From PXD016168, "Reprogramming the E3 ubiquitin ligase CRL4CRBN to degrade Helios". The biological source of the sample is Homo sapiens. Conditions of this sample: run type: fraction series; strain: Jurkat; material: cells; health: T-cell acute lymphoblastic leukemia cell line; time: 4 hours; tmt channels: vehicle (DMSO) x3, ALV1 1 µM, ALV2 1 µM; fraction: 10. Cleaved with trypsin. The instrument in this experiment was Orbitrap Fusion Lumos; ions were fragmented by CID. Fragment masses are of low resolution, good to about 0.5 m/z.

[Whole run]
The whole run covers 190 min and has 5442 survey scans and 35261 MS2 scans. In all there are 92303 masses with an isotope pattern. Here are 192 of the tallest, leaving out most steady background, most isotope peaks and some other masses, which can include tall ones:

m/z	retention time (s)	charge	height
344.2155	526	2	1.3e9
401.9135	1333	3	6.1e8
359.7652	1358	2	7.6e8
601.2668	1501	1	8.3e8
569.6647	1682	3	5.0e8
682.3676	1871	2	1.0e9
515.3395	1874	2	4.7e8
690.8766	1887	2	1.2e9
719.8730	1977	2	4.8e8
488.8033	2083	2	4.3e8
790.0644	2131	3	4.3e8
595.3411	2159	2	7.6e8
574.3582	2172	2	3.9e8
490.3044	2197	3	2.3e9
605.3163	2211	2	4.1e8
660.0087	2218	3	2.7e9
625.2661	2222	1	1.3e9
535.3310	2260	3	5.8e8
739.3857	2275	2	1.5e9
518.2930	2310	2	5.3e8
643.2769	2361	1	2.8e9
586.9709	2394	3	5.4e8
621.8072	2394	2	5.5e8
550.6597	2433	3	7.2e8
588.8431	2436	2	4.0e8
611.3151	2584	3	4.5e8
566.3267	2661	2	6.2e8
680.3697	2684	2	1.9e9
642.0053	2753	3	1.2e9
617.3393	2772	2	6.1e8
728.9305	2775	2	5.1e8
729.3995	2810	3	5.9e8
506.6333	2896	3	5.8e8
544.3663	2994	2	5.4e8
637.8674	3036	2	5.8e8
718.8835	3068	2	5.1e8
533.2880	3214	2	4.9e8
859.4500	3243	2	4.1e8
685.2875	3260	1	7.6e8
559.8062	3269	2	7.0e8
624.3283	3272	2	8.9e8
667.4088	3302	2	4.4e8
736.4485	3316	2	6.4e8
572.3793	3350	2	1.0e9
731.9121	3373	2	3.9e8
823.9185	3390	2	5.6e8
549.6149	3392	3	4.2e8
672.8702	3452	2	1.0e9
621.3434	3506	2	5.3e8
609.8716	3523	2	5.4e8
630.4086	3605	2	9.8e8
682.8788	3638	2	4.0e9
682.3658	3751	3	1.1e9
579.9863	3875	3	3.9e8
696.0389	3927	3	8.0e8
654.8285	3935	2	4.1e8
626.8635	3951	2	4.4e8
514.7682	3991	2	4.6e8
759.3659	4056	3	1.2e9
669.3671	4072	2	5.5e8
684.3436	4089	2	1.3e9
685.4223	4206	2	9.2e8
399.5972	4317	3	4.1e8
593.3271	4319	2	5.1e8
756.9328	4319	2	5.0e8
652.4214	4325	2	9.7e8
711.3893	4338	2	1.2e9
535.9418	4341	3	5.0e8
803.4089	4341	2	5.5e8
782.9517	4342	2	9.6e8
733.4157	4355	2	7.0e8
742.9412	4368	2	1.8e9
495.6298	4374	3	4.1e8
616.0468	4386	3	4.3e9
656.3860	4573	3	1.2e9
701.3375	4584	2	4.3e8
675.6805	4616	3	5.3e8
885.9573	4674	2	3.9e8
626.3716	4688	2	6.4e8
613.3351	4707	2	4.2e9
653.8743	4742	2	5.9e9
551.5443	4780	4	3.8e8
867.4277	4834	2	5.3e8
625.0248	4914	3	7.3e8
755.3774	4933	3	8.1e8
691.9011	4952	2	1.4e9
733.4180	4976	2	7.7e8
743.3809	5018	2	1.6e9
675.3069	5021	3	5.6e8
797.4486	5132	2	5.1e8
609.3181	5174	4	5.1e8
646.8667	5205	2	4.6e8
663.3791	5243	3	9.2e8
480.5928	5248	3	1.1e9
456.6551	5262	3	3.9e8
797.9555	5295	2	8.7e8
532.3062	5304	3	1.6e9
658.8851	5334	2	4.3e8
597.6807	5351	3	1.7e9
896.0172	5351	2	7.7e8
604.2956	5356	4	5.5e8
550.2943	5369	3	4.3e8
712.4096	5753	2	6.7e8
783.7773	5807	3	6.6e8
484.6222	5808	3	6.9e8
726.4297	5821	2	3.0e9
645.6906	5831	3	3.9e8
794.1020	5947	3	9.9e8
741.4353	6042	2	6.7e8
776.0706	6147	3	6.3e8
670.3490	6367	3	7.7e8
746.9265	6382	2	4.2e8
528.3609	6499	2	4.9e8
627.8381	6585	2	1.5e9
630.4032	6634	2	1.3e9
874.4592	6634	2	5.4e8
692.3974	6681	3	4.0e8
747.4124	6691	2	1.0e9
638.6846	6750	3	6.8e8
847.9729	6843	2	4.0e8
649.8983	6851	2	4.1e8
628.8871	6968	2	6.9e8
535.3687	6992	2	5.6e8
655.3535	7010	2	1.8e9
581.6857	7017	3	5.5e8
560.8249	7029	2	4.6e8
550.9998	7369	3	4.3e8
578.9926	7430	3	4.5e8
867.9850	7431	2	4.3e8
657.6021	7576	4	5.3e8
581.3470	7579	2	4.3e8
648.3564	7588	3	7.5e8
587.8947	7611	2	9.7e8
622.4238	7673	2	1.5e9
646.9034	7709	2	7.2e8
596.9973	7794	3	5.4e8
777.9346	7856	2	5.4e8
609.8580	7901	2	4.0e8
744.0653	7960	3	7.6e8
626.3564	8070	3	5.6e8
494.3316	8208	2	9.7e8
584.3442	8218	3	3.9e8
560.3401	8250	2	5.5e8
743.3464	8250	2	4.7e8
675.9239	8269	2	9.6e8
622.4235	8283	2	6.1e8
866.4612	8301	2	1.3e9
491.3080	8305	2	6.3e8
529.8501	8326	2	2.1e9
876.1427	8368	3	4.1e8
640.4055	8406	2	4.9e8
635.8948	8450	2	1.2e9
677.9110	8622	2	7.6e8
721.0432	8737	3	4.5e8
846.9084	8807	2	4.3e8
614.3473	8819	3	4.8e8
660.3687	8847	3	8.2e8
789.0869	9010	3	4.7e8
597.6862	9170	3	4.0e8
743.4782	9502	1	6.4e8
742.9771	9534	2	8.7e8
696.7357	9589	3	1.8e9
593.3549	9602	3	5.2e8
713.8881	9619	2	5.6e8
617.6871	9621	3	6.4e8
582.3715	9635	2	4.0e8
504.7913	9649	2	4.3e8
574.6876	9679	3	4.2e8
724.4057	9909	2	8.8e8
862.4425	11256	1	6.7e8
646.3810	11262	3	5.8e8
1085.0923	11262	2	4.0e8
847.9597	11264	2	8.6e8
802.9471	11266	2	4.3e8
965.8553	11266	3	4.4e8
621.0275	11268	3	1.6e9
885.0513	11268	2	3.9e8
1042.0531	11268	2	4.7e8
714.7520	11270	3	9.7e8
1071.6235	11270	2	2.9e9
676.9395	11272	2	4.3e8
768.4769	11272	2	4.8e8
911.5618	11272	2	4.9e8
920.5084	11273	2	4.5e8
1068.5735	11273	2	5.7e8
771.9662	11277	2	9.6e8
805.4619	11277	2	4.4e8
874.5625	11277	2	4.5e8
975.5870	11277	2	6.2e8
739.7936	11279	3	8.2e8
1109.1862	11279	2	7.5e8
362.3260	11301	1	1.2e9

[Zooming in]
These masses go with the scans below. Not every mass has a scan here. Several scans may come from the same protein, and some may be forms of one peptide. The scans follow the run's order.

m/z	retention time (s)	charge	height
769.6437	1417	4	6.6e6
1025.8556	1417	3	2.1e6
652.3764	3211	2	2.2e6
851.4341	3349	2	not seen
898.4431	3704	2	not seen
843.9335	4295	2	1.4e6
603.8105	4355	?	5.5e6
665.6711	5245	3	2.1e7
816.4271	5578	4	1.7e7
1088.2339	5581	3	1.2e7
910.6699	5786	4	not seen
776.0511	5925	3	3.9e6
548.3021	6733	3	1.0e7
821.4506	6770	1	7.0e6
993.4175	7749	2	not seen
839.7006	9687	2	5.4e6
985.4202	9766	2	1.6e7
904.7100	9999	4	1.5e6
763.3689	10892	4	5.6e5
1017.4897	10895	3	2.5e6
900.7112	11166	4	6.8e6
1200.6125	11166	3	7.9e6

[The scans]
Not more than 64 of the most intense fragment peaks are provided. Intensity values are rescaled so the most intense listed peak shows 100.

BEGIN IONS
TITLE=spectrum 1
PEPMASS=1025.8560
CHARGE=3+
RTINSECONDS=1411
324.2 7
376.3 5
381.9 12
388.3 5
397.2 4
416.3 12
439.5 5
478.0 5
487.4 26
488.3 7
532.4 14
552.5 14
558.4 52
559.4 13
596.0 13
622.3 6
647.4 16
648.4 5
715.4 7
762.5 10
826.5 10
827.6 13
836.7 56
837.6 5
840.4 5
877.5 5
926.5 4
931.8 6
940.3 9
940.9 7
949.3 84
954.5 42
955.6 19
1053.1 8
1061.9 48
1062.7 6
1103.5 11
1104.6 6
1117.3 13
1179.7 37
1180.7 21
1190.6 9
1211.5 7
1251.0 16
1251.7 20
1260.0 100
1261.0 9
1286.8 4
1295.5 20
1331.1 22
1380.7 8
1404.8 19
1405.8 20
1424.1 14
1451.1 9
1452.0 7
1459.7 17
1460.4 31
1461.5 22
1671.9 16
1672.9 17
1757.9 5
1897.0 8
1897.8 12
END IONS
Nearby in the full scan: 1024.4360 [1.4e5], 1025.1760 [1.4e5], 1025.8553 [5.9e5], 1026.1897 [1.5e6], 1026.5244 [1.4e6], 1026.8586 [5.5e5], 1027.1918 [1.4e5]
Proposed sequence: (tmt)-SVAAPGNQPQPQPQQQSPEDDDRK(tmt)
Chance of being right: 99%
Source protein: Basic leucine zipper transcriptional factor ATF-like 3 (BATF3, Q9NR55)
Peaks accounted for: 376.3 is y1, 532.4 is y2, 647.4 is y3, 324.2 is y3++, 762.5 is y4, 381.9 is y4++, 877.5 is y5, 439.5 is y5++, 1103.5 is y7, 552.5 is y7++, 1190.6 is y8, 596.0 is y8++, 1671.9 is y12, 836.7 is y12++, 1897.0 is y14, 949.3 is y14++, 1061.9 is y16++, 1260.0 is y20++, 840.4 is y20+++, 1295.5 is y21++, 1331.1 is y22++, 1380.7 is y23++, 416.3 is b2, 487.4 is b3, 558.4 is b4, 826.5 is b7, 954.5 is b8, 478.0 is b8++, 1179.7 is b10, 1404.8 is b12, 1757.9 is b15, 827.6 is y12-H2O++, 388.3 is a2, 926.5 is a8, 488.3 is b3 isotope, 559.4 is b4 isotope, 648.4 is y3 isotope, 955.6 is b8 isotope, 1104.6 is y7 isotope, 1180.7 is b10 isotope, 1405.8 is b12 isotope, 1672.9 is y12 isotope

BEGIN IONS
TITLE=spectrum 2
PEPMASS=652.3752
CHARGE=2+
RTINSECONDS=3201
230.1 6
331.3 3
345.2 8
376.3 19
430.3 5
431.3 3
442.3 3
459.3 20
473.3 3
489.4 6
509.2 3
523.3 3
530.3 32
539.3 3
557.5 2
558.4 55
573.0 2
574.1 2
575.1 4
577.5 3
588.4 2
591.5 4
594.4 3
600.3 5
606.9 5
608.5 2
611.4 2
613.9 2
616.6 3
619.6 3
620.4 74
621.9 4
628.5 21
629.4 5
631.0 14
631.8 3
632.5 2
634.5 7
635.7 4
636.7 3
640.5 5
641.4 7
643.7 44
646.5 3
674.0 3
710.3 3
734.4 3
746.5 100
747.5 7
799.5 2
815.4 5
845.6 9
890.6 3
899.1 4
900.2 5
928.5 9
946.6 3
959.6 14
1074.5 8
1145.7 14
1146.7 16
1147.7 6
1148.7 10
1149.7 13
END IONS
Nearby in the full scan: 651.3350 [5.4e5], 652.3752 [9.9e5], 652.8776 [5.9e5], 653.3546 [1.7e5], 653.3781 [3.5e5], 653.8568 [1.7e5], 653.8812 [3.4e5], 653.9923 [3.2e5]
Proposed sequence: (tmt)-DNVPC(cam)LK(tmt)
Chance of being right: 75%
Source protein: Syntaxin-binding protein 5 (STXBP5, Q5T5C0), if the peptide is right
Peaks accounted for: 376.3 is y1, 489.4 is y2, 746.5 is y4, 845.6 is y5, 959.6 is y6, 345.2 is b1, 459.3 is b2, 558.4 is b3, 815.4 is b5, 928.5 is b6, 632.5 is y3-NH3, 442.3 is b2-NH3, 530.3 is a3, 643.7 is p-H2O++, 747.5 is y4 isotope

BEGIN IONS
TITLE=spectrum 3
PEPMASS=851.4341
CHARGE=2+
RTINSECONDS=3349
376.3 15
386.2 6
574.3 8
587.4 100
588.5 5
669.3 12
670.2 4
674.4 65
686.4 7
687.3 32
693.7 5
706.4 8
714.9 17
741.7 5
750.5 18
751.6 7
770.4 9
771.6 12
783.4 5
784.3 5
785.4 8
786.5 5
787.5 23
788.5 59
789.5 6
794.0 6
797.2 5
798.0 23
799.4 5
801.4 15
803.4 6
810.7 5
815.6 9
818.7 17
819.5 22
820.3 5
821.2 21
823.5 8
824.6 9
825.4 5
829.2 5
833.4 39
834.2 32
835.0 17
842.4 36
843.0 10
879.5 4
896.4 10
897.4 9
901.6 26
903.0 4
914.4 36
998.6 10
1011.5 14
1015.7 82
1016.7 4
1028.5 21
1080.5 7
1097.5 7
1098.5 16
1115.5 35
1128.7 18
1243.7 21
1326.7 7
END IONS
Proposed sequence: DSAGQDINLNSPNK(tmt)
Chance of being right: 99%
Source protein: Tumor protein D54 (TPD52L2, O43399)
Peaks accounted for: 376.3 is y1, 587.4 is y3, 674.4 is y4, 788.5 is y5, 901.6 is y6, 1015.7 is y7, 1128.7 is y8, 1243.7 is y9, 686.4 is y10++, 714.9 is y11++, 750.5 is y12++, 794.0 is y13++, 574.3 is b6, 687.3 is b7, 801.4 is b8, 914.4 is b9, 1028.5 is b10, 1115.5 is b11, 1326.7 is b13, 770.4 is y5-H2O, 998.6 is y7-NH3, 669.3 is b7-H2O, 783.4 is b8-H2O, 784.3 is b8-NH3, 896.4 is b9-H2O, 1011.5 is b10-NH3, 1097.5 is b11-H2O, 1098.5 is b11-NH3, 842.4 is p-H2O++, 588.5 is y3 isotope, 789.5 is y5 isotope, 1016.7 is y7 isotope

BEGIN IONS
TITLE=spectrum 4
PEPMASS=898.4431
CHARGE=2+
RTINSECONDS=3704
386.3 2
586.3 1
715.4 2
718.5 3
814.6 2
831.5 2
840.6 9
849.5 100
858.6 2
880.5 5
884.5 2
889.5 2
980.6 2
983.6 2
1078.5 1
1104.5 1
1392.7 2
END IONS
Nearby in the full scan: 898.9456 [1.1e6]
Proposed sequence: (tmt)-NISSSPS(ph)VESLPGGR
Chance of being right: 85%
Source protein: TBC1 domain family member 5 (TBC1D5, Q92609)
Peaks accounted for: 386.3 is y4, 586.3 is y6, 715.4 is y7, 814.6 is y8, 1078.5 is y10, 718.5 is b5, 980.6 is y10-H3PO4, 884.5 is b7-H3PO4, 983.6 is b8-H3PO4, 1392.7 is b11-H2O, 849.5 is p-H3PO4++, 889.5 is p-H2O++

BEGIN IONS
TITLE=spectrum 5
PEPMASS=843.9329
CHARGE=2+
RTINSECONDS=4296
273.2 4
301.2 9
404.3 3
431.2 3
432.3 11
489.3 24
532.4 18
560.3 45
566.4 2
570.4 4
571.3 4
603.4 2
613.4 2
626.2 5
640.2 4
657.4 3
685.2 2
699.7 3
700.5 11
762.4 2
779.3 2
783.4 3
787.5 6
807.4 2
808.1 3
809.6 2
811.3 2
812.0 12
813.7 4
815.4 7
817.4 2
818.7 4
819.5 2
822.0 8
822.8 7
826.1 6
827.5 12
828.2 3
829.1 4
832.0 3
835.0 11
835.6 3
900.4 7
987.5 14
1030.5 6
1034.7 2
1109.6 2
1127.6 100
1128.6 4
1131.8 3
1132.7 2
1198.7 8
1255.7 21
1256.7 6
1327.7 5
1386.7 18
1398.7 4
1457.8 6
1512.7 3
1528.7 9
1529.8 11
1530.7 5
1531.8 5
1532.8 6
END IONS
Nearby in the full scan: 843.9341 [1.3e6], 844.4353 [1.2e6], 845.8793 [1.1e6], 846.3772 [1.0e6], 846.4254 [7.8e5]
Proposed sequence: (tmt)-AMGAPWGSPTAAAGGR
Chance of being right: 99%
Source protein: Alpha-(1,3)-fucosyltransferase 4 (FUT4, P22083)
Peaks accounted for: 431.2 is y5, 603.4 is y7, 700.5 is y8, 787.5 is y9, 1030.5 is y11, 1127.6 is y12, 1198.7 is y13, 1255.7 is y14, 1386.7 is y15, 301.2 is b1, 432.3 is b2, 489.3 is b3, 560.3 is b4, 657.4 is b5, 900.4 is b7, 987.5 is b8, 1327.7 is b12, 1398.7 is b13, 1512.7 is b15, 827.5 is y10-NH3, 1109.6 is y12-H2O, 273.2 is a1, 404.3 is a2, 532.4 is a4, 815.4 is a6, 835.0 is p-H2O++, 1128.6 is y12 isotope

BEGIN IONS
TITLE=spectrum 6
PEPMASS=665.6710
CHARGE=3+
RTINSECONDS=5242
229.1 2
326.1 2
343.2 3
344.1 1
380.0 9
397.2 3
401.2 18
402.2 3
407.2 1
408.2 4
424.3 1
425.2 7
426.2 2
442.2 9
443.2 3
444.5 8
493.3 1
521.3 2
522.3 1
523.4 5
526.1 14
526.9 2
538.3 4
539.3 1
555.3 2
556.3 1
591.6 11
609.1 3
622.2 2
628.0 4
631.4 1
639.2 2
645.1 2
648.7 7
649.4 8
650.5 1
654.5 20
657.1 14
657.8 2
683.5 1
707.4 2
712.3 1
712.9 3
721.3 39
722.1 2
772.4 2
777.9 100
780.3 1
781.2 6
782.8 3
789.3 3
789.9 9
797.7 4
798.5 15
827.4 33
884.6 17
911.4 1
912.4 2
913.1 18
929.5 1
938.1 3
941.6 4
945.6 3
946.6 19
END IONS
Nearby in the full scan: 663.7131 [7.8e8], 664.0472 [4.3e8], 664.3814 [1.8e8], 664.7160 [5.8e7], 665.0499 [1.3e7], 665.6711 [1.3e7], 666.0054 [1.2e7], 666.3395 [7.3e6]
Proposed sequence: NGGNVLQMMYEK(tmt)PER
Chance of being right: 99%
Source protein: Deoxycytidine kinase (DCK, P27707)
Peaks accounted for: 401.2 is y3, 380.0 is y4++, 444.5 is y5++, 526.1 is y6++, 591.6 is y7++, 657.1 is y8++, 721.3 is y9++, 827.4 is y11++, 343.2 is b4, 442.2 is b5, 425.2 is b5-NH3, 538.3 is b6-NH3, 402.2 is y3 isotope, 426.2 is b5-NH3 isotope, 443.2 is b5 isotope, 539.3 is b6-NH3 isotope

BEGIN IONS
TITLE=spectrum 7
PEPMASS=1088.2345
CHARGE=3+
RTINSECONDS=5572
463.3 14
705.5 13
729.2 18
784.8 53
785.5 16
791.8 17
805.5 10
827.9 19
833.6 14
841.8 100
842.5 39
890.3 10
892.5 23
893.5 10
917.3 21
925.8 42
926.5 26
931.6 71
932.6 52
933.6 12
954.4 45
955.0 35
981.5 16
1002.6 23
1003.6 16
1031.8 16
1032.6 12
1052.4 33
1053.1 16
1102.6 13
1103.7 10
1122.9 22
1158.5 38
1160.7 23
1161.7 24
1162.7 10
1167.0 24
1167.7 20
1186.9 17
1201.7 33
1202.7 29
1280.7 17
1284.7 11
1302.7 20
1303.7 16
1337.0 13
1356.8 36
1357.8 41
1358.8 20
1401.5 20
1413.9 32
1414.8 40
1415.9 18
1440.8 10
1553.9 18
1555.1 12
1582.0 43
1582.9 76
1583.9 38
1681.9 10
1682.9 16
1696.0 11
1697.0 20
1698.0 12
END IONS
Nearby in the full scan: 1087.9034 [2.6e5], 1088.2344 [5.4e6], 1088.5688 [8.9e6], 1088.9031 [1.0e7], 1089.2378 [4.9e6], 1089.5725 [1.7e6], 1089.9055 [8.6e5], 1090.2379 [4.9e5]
Proposed sequence: (tmt)-SEEETSPLVTHQNPAGPVASAPELESK(tmt)
Chance of being right: 99%
Source protein: Neutral amino acid transporter A (SLC1A4, P43007)
Peaks accounted for: 463.3 is y2, 705.5 is y4, 931.6 is y6, 1002.6 is y7, 1160.7 is y9, 1356.8 is y11, 1413.9 is y12, 1582.0 is y14, 791.8 is y14++, 1696.0 is y15, 981.5 is y17++, 1031.8 is y18++, 805.5 is b5, 892.5 is b6, 1102.6 is b8, 1201.7 is b9, 1302.7 is b10, 784.8 is b12++, 1681.9 is b13, 841.8 is b13++, 890.3 is b14++, 925.8 is b15++, 954.4 is b16++, 1052.4 is b18++, 1167.0 is b21++, 1284.7 is b10-H2O, 893.5 is b6 isotope, 932.6 is y6 isotope, 1003.6 is y7 isotope, 1103.7 is b8 isotope, 1202.7 is b9 isotope, 1303.7 is b10 isotope

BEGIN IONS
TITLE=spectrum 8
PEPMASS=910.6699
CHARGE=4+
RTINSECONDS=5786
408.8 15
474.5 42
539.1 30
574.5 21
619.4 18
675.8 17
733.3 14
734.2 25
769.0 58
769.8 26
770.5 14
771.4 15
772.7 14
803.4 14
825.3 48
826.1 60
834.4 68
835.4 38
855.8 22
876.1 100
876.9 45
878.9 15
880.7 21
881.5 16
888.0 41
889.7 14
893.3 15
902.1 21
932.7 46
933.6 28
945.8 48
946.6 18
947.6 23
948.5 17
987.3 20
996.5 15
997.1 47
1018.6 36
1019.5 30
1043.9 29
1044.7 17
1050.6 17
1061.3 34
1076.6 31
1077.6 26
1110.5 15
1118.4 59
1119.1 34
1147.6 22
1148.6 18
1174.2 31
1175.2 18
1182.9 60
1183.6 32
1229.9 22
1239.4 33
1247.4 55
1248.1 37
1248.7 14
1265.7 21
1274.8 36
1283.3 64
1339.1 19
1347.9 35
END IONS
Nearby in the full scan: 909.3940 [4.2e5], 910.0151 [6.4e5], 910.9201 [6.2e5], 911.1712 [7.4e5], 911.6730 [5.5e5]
Proposed sequence: (tmt)-FNQSQLEAEENEQITIADNHYC(cam)SSGQGQGR
Chance of being right: 99%
Source protein: TBC1 domain family member 5 (TBC1D5, Q92609)
Peaks accounted for: 675.8 is y12++, 733.3 is y13++, 769.0 is y14++, 825.3 is y15++, 876.1 is y16++, 932.7 is y17++, 1061.3 is y19++, 1118.4 is y20++, 1182.9 is y21++, 1247.4 is y22++, 855.8 is y23+++, 1050.6 is y28+++, 619.4 is b3, 834.4 is b5, 947.6 is b6, 1076.6 is b7, 1147.6 is b8, 1248.7 is a9, 835.4 is b5 isotope, 948.5 is b6 isotope, 1077.6 is b7 isotope, 1148.6 is b8 isotope

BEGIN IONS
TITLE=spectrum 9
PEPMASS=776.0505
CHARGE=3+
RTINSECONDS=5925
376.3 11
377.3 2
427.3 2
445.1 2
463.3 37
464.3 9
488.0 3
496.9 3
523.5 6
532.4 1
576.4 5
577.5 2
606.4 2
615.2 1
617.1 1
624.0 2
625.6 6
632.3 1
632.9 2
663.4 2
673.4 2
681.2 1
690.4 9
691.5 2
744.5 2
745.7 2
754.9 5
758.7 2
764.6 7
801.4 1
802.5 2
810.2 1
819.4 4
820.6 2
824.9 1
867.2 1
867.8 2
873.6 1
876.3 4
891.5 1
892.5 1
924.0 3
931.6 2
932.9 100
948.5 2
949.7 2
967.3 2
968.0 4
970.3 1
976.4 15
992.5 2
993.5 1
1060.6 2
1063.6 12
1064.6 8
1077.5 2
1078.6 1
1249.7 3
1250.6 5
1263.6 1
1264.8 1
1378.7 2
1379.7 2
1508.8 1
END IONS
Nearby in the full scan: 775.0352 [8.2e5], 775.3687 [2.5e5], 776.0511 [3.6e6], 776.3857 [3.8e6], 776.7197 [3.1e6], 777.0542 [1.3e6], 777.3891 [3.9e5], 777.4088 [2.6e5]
Proposed sequence: (tmt)-DNFGGGNTAWEEENLSK(tmt)
Chance of being right: 99%
Source protein: Protein disulfide isomerase CRELD1 (CRELD1, Q96HD1)
Peaks accounted for: 376.3 is y1, 463.3 is y2, 576.4 is y3, 690.4 is y4, 819.4 is y5, 948.5 is y6, 1077.5 is y7, 1263.6 is y8, 992.5 is b8, 496.9 is b8++, 1063.6 is b9, 1249.7 is b10, 625.6 is b10++, 1378.7 is b11, 932.9 is b15++, 976.4 is b16++, 673.4 is y4-NH3, 802.5 is y5-NH3, 488.0 is b8-H2O++, 523.5 is b9-H2O++, 377.3 is y1 isotope, 464.3 is y2 isotope, 577.5 is y3 isotope, 691.5 is y4 isotope, 820.6 is y5 isotope, 993.5 is b8 isotope, 1064.6 is b9 isotope, 1078.6 is y7 isotope, 1264.8 is y8 isotope

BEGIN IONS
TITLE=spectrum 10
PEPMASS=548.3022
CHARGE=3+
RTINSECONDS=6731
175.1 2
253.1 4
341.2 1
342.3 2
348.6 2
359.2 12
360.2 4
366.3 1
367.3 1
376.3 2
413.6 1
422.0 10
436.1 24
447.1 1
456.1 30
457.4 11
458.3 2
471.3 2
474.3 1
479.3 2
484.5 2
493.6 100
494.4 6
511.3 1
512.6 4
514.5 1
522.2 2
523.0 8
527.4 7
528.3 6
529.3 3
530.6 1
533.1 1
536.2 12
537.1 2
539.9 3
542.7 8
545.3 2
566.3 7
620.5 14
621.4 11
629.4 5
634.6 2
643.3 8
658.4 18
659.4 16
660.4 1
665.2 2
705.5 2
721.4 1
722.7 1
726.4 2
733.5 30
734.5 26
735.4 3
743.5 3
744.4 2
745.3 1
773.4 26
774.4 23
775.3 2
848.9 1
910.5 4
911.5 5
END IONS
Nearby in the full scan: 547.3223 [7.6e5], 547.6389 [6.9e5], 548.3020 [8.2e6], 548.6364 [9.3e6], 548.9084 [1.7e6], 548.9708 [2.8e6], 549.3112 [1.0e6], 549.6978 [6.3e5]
Proposed sequence: (tmt)-NIYLHDIWPSR
Chance of being right: 99%
Source protein: Iron-responsive element-binding protein 2 (IREB2, P48200)
Peaks accounted for: 359.2 is y3, 545.3 is y4, 658.4 is y5, 773.4 is y6, 910.5 is y7, 456.1 is y7++, 512.6 is y8++, 457.4 is b2, 620.5 is b3, 733.5 is b4, 436.1 is b5++, 493.6 is b6++, 458.3 is b2 isotope

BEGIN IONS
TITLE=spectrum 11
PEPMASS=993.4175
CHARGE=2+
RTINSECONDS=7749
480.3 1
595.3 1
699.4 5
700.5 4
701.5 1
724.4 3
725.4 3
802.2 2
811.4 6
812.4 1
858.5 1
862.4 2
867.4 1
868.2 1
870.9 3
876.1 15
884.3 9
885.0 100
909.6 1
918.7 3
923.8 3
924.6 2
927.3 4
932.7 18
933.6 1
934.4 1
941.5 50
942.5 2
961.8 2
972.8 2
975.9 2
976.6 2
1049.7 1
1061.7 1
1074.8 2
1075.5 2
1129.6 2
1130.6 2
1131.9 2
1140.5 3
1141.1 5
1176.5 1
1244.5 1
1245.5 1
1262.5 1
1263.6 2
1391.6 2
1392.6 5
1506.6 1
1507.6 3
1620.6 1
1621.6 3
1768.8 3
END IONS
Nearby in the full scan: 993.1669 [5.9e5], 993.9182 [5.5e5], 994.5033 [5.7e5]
Proposed sequence: (tmt)-YSDESGNM(ox)DFDNFIS
Chance of being right: 90%
Source protein: Calpain small subunit 1 (CAPNS1, P04632)
Peaks accounted for: 811.4 is b5, 812.4 is b5 isotope

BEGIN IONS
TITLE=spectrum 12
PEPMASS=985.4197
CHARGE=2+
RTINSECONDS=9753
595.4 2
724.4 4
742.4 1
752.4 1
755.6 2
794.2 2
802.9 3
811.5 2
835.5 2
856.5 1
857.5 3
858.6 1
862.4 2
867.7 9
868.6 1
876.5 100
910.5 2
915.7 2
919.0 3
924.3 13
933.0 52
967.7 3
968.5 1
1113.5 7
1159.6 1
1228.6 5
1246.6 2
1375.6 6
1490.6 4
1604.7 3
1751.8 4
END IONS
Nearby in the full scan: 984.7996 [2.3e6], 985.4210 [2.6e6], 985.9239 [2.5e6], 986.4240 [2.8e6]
Proposed sequence: (tmt)-YSDESGNMDFDNFIS
Chance of being right: 90%
Source protein: Calpain small subunit 1 (CAPNS1, P04632)
Peaks accounted for: 742.4 is y6, 857.5 is y7, 1159.6 is y10, 1246.6 is y11, 811.5 is b5, 1113.5 is b8, 1228.6 is b9, 1604.7 is b12, 1751.8 is b13, 858.6 is y7 isotope

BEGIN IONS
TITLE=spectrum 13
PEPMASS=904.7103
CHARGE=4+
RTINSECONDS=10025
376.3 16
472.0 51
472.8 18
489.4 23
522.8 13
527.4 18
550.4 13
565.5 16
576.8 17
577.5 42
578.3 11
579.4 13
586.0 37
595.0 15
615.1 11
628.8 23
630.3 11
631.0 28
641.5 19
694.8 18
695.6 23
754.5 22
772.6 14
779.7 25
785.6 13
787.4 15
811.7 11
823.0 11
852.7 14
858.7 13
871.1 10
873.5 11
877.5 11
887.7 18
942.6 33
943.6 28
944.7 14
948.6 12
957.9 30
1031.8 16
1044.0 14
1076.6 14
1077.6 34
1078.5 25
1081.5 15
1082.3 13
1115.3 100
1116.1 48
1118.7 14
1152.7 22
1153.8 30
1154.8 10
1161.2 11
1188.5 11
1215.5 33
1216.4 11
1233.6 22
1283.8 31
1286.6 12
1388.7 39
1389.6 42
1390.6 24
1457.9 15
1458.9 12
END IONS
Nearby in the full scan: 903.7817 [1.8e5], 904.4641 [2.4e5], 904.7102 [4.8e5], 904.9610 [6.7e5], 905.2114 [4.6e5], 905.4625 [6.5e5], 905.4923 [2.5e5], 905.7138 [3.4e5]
Proposed sequence: (tmt)-EEEGLAN(deam)GSAAEPAM(ox)PNTYGVEPLPQEVLK(tmt)
Chance of being right: 80%
Source protein: DNA replication licensing factor MCM2 (MCM2, P49736), if the peptide is right
Peaks accounted for: 376.3 is y1, 489.4 is y2, 942.6 is y6, 472.0 is y6++, 1152.7 is y8, 641.5 is y9++, 787.4 is b5, 1188.5 is b10, 1388.7 is b12, 852.7 is b15++, 957.9 is b17++, 1118.7 is b20++, 1389.6 is b12 isotope

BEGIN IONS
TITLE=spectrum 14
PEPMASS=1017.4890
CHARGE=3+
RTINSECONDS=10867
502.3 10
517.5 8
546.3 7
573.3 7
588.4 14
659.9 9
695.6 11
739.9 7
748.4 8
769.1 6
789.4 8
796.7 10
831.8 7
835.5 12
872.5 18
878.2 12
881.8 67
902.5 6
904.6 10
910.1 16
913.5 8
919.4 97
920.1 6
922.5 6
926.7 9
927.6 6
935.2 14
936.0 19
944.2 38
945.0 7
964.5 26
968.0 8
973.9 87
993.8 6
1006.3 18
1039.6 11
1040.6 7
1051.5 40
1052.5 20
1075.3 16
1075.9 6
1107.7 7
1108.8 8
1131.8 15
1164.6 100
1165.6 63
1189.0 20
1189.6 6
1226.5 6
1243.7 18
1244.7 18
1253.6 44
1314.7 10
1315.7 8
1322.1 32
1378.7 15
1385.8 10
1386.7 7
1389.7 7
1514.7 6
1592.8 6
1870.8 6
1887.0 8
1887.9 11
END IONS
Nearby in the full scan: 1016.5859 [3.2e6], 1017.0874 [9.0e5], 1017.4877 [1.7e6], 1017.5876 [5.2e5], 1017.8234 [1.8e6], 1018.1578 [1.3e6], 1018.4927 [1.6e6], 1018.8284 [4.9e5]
Proposed sequence: (tmt)-SGTIC(cam)SSELPGAFEAAGFHLNEHLYN
Chance of being right: 99%
Source protein: Calpain small subunit 1 (CAPNS1, P04632)
Peaks accounted for: 546.3 is y4, 789.4 is y6, 902.5 is y7, 1039.6 is y8, 1243.7 is y10, 1314.7 is y11, 1385.8 is y12, 1514.7 is y13, 1887.0 is y17, 944.2 is y17++, 1108.8 is y20++, 588.4 is b4, 748.4 is b5, 835.5 is b6, 922.5 is b7, 1051.5 is b8, 1164.6 is b9, 659.9 is b11++, 1389.7 is b12, 695.6 is b12++, 769.1 is b13++, 904.6 is b16++, 1006.3 is b18++, 1075.3 is b19++, 1131.8 is b20++, 1189.0 is b21++, 1322.1 is b23++, 881.8 is b23+++, 919.4 is b24+++, 973.9 is b25+++, 1226.5 is y10-NH3, 1040.6 is y8 isotope, 1052.5 is b8 isotope, 1165.6 is b9 isotope, 1315.7 is y11 isotope, 1386.7 is y12 isotope, 1887.9 is y17 isotope

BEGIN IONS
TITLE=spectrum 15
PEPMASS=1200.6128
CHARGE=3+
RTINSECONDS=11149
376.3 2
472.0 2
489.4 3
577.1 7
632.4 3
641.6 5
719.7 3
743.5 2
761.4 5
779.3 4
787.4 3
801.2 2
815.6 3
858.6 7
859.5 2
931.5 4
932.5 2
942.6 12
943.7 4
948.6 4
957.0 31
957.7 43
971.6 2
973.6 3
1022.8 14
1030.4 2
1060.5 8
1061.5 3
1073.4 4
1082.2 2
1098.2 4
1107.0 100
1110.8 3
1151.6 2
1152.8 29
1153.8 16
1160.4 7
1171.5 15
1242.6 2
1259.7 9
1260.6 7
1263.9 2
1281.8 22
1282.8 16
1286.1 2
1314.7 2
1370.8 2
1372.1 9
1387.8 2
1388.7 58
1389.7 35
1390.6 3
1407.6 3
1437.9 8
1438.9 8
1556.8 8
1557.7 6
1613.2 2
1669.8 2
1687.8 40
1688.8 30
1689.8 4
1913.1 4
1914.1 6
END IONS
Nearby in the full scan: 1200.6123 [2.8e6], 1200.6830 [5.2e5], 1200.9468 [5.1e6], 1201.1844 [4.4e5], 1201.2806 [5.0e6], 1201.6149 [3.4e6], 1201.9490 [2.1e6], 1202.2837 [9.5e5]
Proposed sequence: (tmt)-EEEGLAN(deam)GSAAEPAMPNTYGVEPLPQEVLK(tmt)
Chance of being right: 90%
Source protein: DNA replication licensing factor MCM2 (MCM2, P49736)
Peaks accounted for: 376.3 is y1, 489.4 is y2, 942.6 is y6, 472.0 is y6++, 1152.8 is y8, 577.1 is y8++, 1281.8 is y9, 641.6 is y9++, 1437.9 is y11, 801.2 is y12++, 1913.1 is y15, 957.0 is y15++, 1022.8 is y16++, 1107.0 is y18++, 1372.1 is y24++, 787.4 is b5, 858.6 is b6, 973.6 is b7, 1030.4 is b8, 1259.7 is b11, 1388.7 is b12, 1556.8 is b14, 1687.8 is b15, 1082.2 is b19++, 1110.8 is b20++, 1263.9 is y9-H2O, 1370.8 is b12-H2O, 1669.8 is b15-H2O, 1171.5 is y19++ or b10-NH3, 859.5 is b6 isotope, 943.7 is y6 isotope, 1153.8 is y8 isotope, 1260.6 is b11 isotope, 1282.8 is y9 isotope, 1389.7 is b12 isotope, 1438.9 is y11 isotope, 1557.7 is b14 isotope, 1688.8 is b15 isotope, 1914.1 is y15 isotope

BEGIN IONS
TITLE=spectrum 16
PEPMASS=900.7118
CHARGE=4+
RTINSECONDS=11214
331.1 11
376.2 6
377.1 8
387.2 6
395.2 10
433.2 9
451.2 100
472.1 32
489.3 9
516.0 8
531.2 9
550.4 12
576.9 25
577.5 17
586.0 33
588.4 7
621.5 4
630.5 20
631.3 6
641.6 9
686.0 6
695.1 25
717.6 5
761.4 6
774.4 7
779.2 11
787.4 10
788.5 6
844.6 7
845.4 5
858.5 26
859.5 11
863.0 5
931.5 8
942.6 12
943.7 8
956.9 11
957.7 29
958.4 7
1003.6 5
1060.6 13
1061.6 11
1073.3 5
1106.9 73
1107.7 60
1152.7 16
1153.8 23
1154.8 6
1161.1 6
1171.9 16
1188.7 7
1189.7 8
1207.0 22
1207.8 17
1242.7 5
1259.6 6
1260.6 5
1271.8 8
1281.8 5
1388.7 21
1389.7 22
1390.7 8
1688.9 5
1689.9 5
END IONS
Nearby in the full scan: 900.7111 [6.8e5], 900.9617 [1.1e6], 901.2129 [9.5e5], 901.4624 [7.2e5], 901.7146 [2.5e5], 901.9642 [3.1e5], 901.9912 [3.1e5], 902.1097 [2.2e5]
The same neutral mass as scan 15, in a different charge state. The peaks in common include that scan's y6, y6++, y8, y8++, y9, y9++, y15++ and y18++.
Proposed sequence: (tmt)-EEEGLAN(deam)GSAAEPAMPNTYGVEPLPQEVLK(tmt)
Chance of being right: 80%
Source protein: DNA replication licensing factor MCM2 (MCM2, P49736), if the peptide is right
Peaks accounted for: 376.2 is y1, 489.3 is y2, 588.4 is y3, 717.6 is y4, 942.6 is y6, 472.1 is y6++, 1152.7 is y8, 576.9 is y8++, 1281.8 is y9, 641.6 is y9++, 956.9 is y15++, 1106.9 is y18++, 1207.0 is y20++, 787.4 is b5, 858.5 is b6, 1188.7 is b10, 1259.6 is b11, 630.5 is b11++, 1388.7 is b12, 695.1 is b12++, 779.2 is b14++, 844.6 is b15++, 331.1 is a1, 788.5 is b5 isotope, 859.5 is b6 isotope, 943.7 is y6 isotope, 1260.6 is b11 isotope, 1389.7 is b12 isotope

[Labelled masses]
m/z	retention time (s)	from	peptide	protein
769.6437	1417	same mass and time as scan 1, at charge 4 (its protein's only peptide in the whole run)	(tmt)-SVAAPGNQPQPQPQQQSPEDDDRK(tmt)	BATF3 (rests on one peptide)
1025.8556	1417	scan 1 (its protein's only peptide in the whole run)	(tmt)-SVAAPGNQPQPQPQQQSPEDDDRK(tmt)	BATF3 (rests on one peptide)
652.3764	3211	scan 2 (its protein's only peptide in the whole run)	(tmt)-DNVPC(cam)LK(tmt) (uncertain)	STXBP5, if the peptide is right (rests on one peptide)
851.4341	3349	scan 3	DSAGQDINLNSPNK(tmt)	TPD52L2
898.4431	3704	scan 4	(tmt)-NISSSPS(ph)VESLPGGR	TBC1D5
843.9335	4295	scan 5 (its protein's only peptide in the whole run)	(tmt)-AMGAPWGSPTAAAGGR	FUT4 (rests on one peptide)
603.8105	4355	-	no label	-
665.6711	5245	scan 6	NGGNVLQMMYEK(tmt)PER	DCK
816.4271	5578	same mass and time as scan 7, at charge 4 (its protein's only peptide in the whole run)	(tmt)-SEEETSPLVTHQNPAGPVASAPELESK(tmt)	SLC1A4 (rests on one peptide)
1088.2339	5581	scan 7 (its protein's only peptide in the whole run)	(tmt)-SEEETSPLVTHQNPAGPVASAPELESK(tmt)	SLC1A4 (rests on one peptide)
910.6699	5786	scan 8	(tmt)-FNQSQLEAEENEQITIADNHYC(cam)SSGQGQGR	TBC1D5
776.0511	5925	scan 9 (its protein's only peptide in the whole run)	(tmt)-DNFGGGNTAWEEENLSK(tmt)	CRELD1 (rests on one peptide)
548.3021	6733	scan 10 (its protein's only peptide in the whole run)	(tmt)-NIYLHDIWPSR	IREB2 (rests on one peptide)
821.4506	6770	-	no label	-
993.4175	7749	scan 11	(tmt)-YSDESGNM(ox)DFDNFIS	CAPNS1
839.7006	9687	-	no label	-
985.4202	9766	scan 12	(tmt)-YSDESGNMDFDNFIS	CAPNS1
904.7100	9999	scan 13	(tmt)-EEEGLAN(deam)GSAAEPAM(ox)PNTYGVEPLPQEVLK(tmt) (uncertain)	MCM2, if the peptide is right
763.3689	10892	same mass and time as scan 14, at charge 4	(tmt)-SGTIC(cam)SSELPGAFEAAGFHLNEHLYN	CAPNS1
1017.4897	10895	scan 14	(tmt)-SGTIC(cam)SSELPGAFEAAGFHLNEHLYN	CAPNS1
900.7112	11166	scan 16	(tmt)-EEEGLAN(deam)GSAAEPAMPNTYGVEPLPQEVLK(tmt) (uncertain)	MCM2, if the peptide is right
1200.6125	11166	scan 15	(tmt)-EEEGLAN(deam)GSAAEPAMPNTYGVEPLPQEVLK(tmt)	MCM2

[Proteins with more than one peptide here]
- Scans 4 and 8: 2 peptides of TBC1 domain family member 5 (TBC1D5, Q92609). These scans cover residues 535-549 and 655-684 of its 795 residues.
- Scans 11, 12 and 14: 2 peptides of Calpain small subunit 1 (CAPNS1, P04632). These scans cover residues 186-211 and 217-231 of its 268 residues.